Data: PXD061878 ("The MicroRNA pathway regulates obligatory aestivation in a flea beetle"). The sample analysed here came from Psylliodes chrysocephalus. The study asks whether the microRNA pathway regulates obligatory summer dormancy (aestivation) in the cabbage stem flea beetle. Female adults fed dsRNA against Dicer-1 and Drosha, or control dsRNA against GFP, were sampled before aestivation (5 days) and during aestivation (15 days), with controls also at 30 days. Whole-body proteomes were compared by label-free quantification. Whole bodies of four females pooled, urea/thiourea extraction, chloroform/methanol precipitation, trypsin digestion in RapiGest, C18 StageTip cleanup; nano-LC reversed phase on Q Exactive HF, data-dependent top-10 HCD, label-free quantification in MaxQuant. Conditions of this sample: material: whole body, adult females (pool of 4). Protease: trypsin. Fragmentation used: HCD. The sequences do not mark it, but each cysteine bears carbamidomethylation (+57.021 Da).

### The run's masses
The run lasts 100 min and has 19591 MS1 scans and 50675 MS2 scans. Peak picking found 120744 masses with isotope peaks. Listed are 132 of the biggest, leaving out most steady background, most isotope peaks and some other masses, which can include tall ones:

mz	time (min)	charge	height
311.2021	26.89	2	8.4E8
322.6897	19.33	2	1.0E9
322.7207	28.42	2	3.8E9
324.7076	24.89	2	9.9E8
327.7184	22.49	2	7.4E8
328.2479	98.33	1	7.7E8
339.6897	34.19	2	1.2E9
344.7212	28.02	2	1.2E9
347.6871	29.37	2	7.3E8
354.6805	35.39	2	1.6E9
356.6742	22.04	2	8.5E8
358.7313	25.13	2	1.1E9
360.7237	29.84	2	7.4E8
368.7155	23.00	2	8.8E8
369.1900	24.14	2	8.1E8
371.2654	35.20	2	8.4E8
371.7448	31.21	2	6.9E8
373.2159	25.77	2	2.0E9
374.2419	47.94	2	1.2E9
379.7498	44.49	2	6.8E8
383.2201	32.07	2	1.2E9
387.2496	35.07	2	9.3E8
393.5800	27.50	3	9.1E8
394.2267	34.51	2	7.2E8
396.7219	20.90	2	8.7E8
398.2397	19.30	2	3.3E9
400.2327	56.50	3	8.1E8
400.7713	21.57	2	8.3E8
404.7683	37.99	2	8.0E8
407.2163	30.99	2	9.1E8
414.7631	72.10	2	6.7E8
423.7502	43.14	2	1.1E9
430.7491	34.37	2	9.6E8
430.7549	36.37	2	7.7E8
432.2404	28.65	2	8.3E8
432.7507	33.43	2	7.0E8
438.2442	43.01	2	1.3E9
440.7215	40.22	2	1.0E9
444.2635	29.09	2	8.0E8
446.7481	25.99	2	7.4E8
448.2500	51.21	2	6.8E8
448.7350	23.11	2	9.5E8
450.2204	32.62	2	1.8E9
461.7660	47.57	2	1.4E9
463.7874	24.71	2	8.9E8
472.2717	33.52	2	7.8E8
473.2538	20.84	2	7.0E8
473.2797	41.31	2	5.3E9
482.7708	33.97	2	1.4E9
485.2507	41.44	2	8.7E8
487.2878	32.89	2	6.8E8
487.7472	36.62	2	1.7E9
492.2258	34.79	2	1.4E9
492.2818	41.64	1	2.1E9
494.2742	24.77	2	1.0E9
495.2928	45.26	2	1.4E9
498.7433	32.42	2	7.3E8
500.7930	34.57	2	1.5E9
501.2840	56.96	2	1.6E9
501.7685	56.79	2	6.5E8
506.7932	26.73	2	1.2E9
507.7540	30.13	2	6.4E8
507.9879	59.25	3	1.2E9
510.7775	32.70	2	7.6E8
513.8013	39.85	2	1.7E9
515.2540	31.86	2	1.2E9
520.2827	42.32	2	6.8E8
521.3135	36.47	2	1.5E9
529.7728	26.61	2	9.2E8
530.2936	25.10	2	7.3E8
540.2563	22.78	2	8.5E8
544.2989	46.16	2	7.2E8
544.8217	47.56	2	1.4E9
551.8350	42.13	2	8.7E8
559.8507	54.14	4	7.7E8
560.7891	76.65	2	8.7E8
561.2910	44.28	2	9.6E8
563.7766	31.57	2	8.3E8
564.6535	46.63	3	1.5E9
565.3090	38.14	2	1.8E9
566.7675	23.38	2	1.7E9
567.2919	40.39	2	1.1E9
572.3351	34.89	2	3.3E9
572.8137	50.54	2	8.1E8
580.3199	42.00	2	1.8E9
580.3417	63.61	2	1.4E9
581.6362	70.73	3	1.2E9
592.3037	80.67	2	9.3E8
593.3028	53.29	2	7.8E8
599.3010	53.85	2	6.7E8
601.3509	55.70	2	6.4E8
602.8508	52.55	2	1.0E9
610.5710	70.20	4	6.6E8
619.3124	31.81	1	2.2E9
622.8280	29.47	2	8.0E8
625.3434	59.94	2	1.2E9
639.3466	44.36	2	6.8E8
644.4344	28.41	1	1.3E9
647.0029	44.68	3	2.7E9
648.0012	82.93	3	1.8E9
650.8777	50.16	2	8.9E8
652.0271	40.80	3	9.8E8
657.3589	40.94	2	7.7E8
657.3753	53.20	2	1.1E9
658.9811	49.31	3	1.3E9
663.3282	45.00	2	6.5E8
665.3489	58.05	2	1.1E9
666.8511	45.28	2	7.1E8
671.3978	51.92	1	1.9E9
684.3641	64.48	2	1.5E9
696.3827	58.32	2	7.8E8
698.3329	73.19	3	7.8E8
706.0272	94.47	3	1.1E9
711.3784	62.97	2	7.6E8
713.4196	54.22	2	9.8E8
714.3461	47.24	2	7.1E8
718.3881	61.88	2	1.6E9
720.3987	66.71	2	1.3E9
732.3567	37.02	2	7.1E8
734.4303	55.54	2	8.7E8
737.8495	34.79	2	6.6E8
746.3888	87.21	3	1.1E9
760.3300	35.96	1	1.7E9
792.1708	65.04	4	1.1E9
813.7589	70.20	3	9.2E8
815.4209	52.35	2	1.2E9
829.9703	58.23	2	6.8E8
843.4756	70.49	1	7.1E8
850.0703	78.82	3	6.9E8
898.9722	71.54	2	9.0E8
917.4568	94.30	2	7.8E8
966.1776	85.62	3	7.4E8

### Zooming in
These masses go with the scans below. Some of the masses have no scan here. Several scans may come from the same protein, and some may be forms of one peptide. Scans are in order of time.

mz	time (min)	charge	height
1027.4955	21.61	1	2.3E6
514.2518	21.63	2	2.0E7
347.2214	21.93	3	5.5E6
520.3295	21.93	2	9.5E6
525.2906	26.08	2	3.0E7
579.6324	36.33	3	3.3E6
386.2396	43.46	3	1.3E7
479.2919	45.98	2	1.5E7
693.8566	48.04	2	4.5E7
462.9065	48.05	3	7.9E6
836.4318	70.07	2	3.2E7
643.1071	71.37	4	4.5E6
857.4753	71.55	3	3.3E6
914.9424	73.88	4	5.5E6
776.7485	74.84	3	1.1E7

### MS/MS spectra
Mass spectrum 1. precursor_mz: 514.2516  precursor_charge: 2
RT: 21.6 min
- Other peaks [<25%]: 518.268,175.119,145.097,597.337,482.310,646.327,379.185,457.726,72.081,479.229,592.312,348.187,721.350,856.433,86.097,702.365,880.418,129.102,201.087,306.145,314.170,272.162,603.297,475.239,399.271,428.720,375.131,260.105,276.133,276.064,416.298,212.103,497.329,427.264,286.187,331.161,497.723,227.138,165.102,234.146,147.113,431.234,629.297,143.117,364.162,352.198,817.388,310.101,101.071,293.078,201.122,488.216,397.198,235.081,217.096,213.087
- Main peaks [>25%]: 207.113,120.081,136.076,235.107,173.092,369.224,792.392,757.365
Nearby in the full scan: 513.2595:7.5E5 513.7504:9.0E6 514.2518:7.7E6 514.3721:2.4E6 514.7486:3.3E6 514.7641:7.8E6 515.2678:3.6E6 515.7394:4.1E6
Ion assignments: 147.113 is y1, 234.146 is y2, 348.187 is y3, 479.229 is y4, 592.312 is y5, 721.350 is y6, 792.392 is y7, 235.107 is b2, 306.145 is b3, 129.102 is y1-H2O, 331.161 is y3-NH3, 217.096 is b2-H2O, 207.113 is a2, 314.170 is internal-AEI, 488.216 is internal-EIMN, 86.097 is immonium L/I, 136.076 is immonium Y
Proposed peptide: AYAEIMNSK picked at isotope +1 (confidence 99%)
Protein: Uncharacterized protein (PSYICH_LOCUS4384, A0A9P0CR35)

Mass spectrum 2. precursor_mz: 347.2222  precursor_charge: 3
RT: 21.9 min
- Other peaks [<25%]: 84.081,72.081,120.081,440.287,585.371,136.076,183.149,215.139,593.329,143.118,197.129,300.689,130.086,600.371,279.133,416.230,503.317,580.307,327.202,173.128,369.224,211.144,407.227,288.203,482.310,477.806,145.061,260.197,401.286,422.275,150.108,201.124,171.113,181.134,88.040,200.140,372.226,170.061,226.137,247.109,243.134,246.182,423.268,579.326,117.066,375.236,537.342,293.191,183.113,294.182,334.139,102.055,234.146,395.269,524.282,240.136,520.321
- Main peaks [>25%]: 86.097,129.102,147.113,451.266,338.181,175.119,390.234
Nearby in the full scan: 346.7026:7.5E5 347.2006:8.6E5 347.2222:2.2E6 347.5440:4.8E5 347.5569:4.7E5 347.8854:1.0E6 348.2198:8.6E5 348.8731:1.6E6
Ion assignments: 147.113 is y1, 246.182 is y2, 390.234 is y4, 503.317 is y5, 600.371 is y6, 300.689 is y6++, 327.202 is b3, 440.287 is b4, 537.342 is b5, 129.102 is y1-H2O, 130.086 is y1-NH3, 372.226 is y4-H2O, 422.275 is b4-H2O, 72.081 is immonium V, 84.081 is immonium K-NH3, 86.097 is immonium L/I
Proposed peptide: KTPLPIGSVK (confidence 99%)
Protein: Uncharacterized protein (PSYICH_LOCUS4384, A0A9P0CR35)

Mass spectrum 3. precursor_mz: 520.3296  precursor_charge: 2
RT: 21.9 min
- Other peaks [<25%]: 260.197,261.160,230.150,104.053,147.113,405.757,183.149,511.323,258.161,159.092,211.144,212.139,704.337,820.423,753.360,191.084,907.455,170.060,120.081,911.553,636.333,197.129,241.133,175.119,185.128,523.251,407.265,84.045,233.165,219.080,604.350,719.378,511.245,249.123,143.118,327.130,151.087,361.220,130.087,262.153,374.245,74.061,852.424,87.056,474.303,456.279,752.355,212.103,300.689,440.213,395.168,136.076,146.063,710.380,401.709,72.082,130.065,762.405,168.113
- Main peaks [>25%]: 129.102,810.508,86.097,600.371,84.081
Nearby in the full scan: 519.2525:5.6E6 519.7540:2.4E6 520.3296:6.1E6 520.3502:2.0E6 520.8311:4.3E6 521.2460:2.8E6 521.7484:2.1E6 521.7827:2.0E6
The same neutral mass as scan 2, at another charge and at about the same time. Recurring here: scan 2's y1, y6 and y6++.
Ion assignments: 147.113 is y1, 600.371 is y6, 300.689 is y6++, 810.508 is y8, 405.757 is y8++, 911.553 is y9, 456.279 is y9++, 230.150 is b2, 129.102 is y1-H2O, 130.087 is y1-NH3, 212.139 is b2-H2O, 511.323 is prec-H2O++, 72.082 is immonium V, 74.061 is immonium T, 84.081 is immonium K-NH3, 86.097 is immonium L/I
Proposed peptide: KTPLPIGSVK (confidence 90%)
Protein: Uncharacterized protein (PSYICH_LOCUS4384, A0A9P0CR35)

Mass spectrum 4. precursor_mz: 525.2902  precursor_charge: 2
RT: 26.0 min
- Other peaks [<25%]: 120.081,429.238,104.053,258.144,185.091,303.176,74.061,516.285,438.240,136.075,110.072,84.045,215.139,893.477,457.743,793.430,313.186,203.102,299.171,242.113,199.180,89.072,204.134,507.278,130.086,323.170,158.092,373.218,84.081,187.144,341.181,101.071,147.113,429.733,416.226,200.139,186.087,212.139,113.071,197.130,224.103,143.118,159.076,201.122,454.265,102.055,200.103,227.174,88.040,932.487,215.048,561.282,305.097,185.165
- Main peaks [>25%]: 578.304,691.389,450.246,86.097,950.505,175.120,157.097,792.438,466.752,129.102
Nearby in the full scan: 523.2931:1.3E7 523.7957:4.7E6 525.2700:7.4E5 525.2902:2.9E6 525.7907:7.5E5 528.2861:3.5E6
Ion assignments: 175.120 is y1, 303.176 is y2, 450.246 is y3, 578.304 is y4, 691.389 is y5, 792.438 is y6, 893.477 is y7, 950.505 is y8, 157.097 is b2, 258.144 is b3, 158.092 is y1-NH3, 561.282 is y4-NH3, 438.240 is y7-H2O++, 932.487 is y8-H2O, 466.752 is y8-H2O++, 341.181 is b4-H2O, 454.265 is b5-H2O, 129.102 is a2, 516.285 is prec-H2O++, 159.076 is internal-GT, 185.091 is internal-TT-H2O, 187.144 is internal-TL-CO, 197.130 is internal-TL-H2O, 203.102 is internal-TT, 215.139 is internal-TL, 74.061 is immonium T, 84.045 is immonium Q-NH3, 86.097 is immonium L/I, 101.071 is immonium Q, 120.081 is immonium F
Proposed peptide: VGTTLQFQR (confidence 99%)
Protein: Uncharacterized protein (PSYICH_LOCUS4384, A0A9P0CR35)

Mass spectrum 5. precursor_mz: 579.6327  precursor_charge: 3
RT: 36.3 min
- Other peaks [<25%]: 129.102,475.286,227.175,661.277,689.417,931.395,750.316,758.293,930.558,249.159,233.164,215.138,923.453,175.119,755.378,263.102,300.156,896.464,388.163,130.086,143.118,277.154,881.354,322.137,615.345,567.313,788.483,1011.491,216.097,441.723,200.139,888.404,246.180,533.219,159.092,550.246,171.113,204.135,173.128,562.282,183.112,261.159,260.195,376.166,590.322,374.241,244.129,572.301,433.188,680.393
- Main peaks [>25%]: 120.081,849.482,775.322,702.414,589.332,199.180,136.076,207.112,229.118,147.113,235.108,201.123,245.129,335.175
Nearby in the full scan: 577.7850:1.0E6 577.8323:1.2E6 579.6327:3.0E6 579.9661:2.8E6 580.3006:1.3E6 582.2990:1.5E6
Ion assignments: 147.113 is y1, 260.195 is y2, 374.241 is y3, 475.286 is y4, 589.332 is y5, 702.414 is y6, 849.482 is y7, 244.129 is b2, 533.219 is b5, 661.277 is b6, 775.322 is b7, 388.163 is b7++, 888.404 is b8, 129.102 is y1-H2O, 130.086 is y1-NH3, 572.301 is y5-NH3, 322.137 is b6-H2O++, 758.293 is b7-NH3, 216.097 is internal-SQ, 233.164 is internal-IF-CO, 261.159 is internal-IF, 120.081 is immonium F
Proposed peptide: KDDSSQNIFLNTNLK (confidence 99%)
Protein: Uncharacterized protein (PSYICH_LOCUS4384, A0A9P0CR35)

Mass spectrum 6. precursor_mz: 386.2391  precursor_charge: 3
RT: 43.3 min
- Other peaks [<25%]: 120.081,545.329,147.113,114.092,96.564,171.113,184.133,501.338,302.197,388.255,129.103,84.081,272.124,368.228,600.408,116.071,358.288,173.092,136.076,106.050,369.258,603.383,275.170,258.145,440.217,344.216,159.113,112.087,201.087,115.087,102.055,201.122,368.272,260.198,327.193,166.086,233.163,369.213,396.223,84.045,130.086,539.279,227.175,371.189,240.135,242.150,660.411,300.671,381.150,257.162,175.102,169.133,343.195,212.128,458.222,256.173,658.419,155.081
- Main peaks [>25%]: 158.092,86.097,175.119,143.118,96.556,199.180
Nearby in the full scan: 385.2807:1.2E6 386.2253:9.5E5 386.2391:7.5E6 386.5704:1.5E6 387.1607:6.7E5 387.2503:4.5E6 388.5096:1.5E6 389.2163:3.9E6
Ion assignments: 147.113 is y1, 275.170 is y2, 388.255 is y3, 501.338 is y4, 600.408 is y5, 201.087 is b2, 272.124 is b3, 371.189 is b4, 129.103 is y1-H2O, 130.086 is y1-NH3, 257.162 is y2-H2O, 258.145 is y2-NH3, 539.279 is b6-H2O, 173.092 is a2, 343.195 is a4, 84.045 is immonium E-H2O, 84.081 is immonium K-NH3, 86.097 is immonium L/I, 102.055 is immonium E
Proposed peptide: AEAVVSVILQK (confidence 90%)
Protein: Uncharacterized protein (PSYICH_LOCUS4384, A0A9P0CR35)

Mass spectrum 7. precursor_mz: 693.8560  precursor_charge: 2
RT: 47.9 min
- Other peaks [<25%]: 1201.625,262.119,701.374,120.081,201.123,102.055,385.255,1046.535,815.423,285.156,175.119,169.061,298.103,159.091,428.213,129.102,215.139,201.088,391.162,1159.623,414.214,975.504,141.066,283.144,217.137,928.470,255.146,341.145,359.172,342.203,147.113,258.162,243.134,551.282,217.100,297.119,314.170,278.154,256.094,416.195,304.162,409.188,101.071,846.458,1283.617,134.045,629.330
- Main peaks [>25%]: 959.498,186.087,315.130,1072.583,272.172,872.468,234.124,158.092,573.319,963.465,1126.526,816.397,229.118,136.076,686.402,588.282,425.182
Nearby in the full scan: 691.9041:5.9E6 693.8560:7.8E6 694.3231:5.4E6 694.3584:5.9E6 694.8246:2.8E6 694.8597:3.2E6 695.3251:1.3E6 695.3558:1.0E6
Ion assignments: 175.119 is y1, 272.172 is y2, 385.255 is y3, 573.319 is y5, 686.402 is y6, 872.468 is y8, 959.498 is y9, 1072.583 is y10, 1201.625 is y11, 186.087 is b2, 315.130 is b3, 428.213 is b4, 255.146 is y2-NH3, 169.061 is b2-NH3, 297.119 is b3-H2O, 298.103 is b3-NH3, 158.092 is a2, 201.088 is internal-AE, 201.123 is internal-LS, 215.139 is internal-EL-CO, 243.134 is internal-EL, 314.170 is internal-AEL, 102.055 is immonium E
Proposed peptide: NAELSGELGMIPR (confidence 99%)
Protein: Uncharacterized protein (PSYICH_LOCUS4384, A0A9P0CR35)

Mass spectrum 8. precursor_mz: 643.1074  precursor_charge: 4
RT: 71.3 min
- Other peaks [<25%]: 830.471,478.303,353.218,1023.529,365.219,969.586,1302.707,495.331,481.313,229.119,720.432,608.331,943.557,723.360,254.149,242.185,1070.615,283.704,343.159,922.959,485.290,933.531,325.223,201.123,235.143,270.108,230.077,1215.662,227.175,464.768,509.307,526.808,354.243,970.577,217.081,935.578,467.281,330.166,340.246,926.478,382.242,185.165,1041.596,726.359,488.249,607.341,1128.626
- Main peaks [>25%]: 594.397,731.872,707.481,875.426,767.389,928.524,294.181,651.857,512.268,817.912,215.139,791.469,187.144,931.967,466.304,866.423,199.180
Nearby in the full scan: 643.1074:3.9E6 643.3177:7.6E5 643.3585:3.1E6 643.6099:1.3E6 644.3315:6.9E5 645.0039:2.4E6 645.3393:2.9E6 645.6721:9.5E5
Ion assignments: 294.181 is y2, 365.219 is y3, 478.303 is y4, 607.341 is y5, 720.432 is y6, 791.469 is y7, 928.524 is y8, 464.768 is y8++, 1041.596 is y9, 1128.626 is y10, 1215.662 is y11, 608.331 is y11++, 1302.707 is y12, 651.857 is y12++, 731.872 is y13++, 488.249 is y13+++, 767.389 is y14++, 817.912 is y15++, 875.426 is y16++, 931.967 is y17++, 242.185 is b2, 495.331 is b5, 594.397 is b6, 707.481 is b7, 354.243 is b7++, 935.578 is b9, 723.360 is y13-NH3++, 866.423 is y16-H2O++, 922.959 is y17-H2O++, 199.180 is internal-IL-CO, 201.123 is internal-SL, 217.081 is internal-DT, 227.175 is internal-IL, 229.119 is internal-LD, 254.149 is internal-GPV, 330.166 is internal-LDT, 353.218 is internal-GPVV, 382.242 is internal-KGPV
Proposed peptide: LKGPVVILDTACSSSLHALELAFK (confidence 99%)
Protein: Uncharacterized protein (PSYICH_LOCUS4384, A0A9P0CR35)

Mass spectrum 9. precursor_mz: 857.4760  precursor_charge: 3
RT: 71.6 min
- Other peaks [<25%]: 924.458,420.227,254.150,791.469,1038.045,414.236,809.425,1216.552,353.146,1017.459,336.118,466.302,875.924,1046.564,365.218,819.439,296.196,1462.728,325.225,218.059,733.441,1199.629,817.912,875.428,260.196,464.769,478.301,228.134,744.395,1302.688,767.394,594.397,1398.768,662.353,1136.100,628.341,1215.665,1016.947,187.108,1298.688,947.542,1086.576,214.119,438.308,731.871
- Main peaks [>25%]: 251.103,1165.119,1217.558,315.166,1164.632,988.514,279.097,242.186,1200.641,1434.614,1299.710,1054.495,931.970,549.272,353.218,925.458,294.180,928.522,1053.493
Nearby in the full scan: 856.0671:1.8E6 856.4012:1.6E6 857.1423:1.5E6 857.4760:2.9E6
Ion assignments: 294.180 is y2, 365.218 is y3, 478.301 is y4, 791.469 is y7, 928.522 is y8, 464.769 is y8++, 1215.665 is y11, 1302.688 is y12, 1462.728 is y13, 731.871 is y13++, 767.394 is y14++, 817.912 is y15++, 875.428 is y16++, 931.970 is y17++, 988.514 is y18++, 1038.045 is y19++, 1136.100 is y21++, 1164.632 is y22++, 242.186 is b2, 594.397 is b6, 1046.564 is b20++, 254.150 is internal-GPV, 296.196 is internal-PVV, 353.218 is internal-GPVV, 875.924 is y16++ 13C
Proposed peptide: LKGPVVILDTACSSSLHALELAFK picked at isotope +1 (confidence 99%)
Protein: Uncharacterized protein (PSYICH_LOCUS4384, A0A9P0CR35)

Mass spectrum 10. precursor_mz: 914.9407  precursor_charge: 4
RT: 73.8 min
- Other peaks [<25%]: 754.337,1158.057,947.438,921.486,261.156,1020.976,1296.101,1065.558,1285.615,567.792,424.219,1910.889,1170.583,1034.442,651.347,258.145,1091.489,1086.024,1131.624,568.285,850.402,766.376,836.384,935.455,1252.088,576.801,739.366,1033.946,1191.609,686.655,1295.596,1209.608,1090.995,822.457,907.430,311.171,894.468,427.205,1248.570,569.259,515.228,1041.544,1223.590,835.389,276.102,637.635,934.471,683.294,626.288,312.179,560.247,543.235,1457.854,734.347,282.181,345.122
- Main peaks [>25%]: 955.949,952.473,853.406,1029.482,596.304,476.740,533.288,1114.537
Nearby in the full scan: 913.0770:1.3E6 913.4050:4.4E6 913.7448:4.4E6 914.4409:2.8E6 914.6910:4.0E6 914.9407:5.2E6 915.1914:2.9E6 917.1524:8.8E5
Ion assignments: 261.156 is y2, 424.219 is y3, 651.347 is y5, 766.376 is y6, 894.468 is y7, 1041.544 is y8, 1170.583 is y9, 1285.615 is y10, 850.402 is y14++, 907.430 is y15++, 1910.889 is y16, 955.949 is y16++, 637.635 is y16+++, 1029.482 is y17++, 686.655 is y17+++, 1086.024 is y18++, 1114.537 is y19++, 1158.057 is y20++, 1252.088 is y22++, 1295.596 is y23++, 311.171 is b3, 683.294 is b6, 754.337 is b7, 853.406 is b8, 952.473 is b9, 1065.558 is b10, 1209.608 is b12, 947.438 is y16-NH3++, 1020.976 is y17-NH3++, 835.389 is b8-H2O, 836.384 is b8-NH3, 934.471 is b9-H2O, 935.455 is b9-NH3, 1191.609 is b12-H2O, 258.145 is internal-ISG, 276.102 is internal-SGM, 569.259 is internal-PVQED, 626.288 is internal-PNSNNV, 1296.101 is y23++ 13C
Proposed peptide: NPVQEDAVVISGMSGIFPNSNNVDEFKDNLYNK picked at isotope +2 (confidence 98%)
Protein: Uncharacterized protein (PSYICH_LOCUS4384, A0A9P0CR35)

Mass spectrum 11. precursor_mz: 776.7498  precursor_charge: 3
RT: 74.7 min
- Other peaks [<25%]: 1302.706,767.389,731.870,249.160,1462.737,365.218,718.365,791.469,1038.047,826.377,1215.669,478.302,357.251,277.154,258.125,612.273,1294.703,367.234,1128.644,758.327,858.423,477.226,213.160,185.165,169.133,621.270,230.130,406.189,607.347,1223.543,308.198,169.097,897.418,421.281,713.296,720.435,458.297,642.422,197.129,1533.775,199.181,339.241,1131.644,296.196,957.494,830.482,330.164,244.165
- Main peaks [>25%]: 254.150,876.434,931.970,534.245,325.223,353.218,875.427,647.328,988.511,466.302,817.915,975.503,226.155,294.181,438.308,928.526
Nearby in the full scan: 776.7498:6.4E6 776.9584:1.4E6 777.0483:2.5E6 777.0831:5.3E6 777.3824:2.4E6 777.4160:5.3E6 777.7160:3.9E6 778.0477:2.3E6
Relative to scan 8, the neutral mass is about 241.17 Da lighter. Recurring here: that scan's y10, y11, y12, y13++, y14++, y15++, y16++ and y17++. Moved by the same mass: scan 8's b6 to 353.218 (b4 here), b7 to 466.302 (b5 here).
Ion assignments: 294.181 is y2, 365.218 is y3, 478.302 is y4, 607.347 is y5, 720.435 is y6, 791.469 is y7, 928.526 is y8, 1128.644 is y10, 1215.669 is y11, 1302.706 is y12, 1462.737 is y13, 731.870 is y13++, 1533.775 is y14, 767.389 is y14++, 817.915 is y15++, 875.427 is y16++, 931.970 is y17++, 988.511 is y18++, 1038.047 is y19++, 254.150 is b3, 353.218 is b4, 466.302 is b5, 277.154 is y2-NH3, 226.155 is a3, 325.223 is a4, 438.308 is a5, 169.133 is internal-PV-CO, 185.165 is internal-VI-CO, 197.129 is internal-PV, 213.160 is internal-VI, 296.196 is internal-PVV, 330.164 is internal-LDT
Proposed peptide: GPVVILDTACSSSLHALELAFK (confidence 99%)
Protein: Uncharacterized protein (PSYICH_LOCUS4384, A0A9P0CR35)
Further peaks fit a co-eluting peptide: YIECFIAEQSLVGTAIGAACR (3+, m/z 777.05): 406.189 is y3, 477.226 is y4, 534.245 is y5, 647.328 is y6, 713.296 is b5, 718.365 is y7, 826.377 is b6, 876.434 is y9, 897.418 is b7, 975.503 is y10

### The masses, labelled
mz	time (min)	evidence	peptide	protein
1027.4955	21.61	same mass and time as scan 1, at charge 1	AYAEIMNSK picked at isotope +1	Uncharacterized protein (A0A9P0CR35)
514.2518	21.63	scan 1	AYAEIMNSK picked at isotope +1	Uncharacterized protein (A0A9P0CR35)
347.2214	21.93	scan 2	KTPLPIGSVK	Uncharacterized protein (A0A9P0CR35)
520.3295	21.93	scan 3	KTPLPIGSVK	Uncharacterized protein (A0A9P0CR35)
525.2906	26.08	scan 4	VGTTLQFQR	Uncharacterized protein (A0A9P0CR35)
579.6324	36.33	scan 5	KDDSSQNIFLNTNLK	Uncharacterized protein (A0A9P0CR35)
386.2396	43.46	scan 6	AEAVVSVILQK	Uncharacterized protein (A0A9P0CR35)
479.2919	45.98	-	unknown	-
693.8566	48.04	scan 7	NAELSGELGMIPR	Uncharacterized protein (A0A9P0CR35)
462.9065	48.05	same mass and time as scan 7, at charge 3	NAELSGELGMIPR	Uncharacterized protein (A0A9P0CR35)
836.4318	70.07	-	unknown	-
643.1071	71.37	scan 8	LKGPVVILDTACSSSLHALELAFK	Uncharacterized protein (A0A9P0CR35)
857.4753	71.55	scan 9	LKGPVVILDTACSSSLHALELAFK picked at isotope +1	Uncharacterized protein (A0A9P0CR35)
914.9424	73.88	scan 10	NPVQEDAVVISGMSGIFPNSNNVDEFKDNLYNK picked at isotope +2	Uncharacterized protein (A0A9P0CR35)
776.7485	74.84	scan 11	GPVVILDTACSSSLHALELAFK	Uncharacterized protein (A0A9P0CR35)

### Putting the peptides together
- Scans 1, 2, 3, 4, 5, 6, 7, 8, 9, 10 and 11: 9 peptides of Uncharacterized protein (PSYICH_LOCUS4384, A0A9P0CR35). These scans cover residues 6-53, 67-79, 171-194, 215-223, 246-256, 263-271 and 338-347 of its 2276 residues.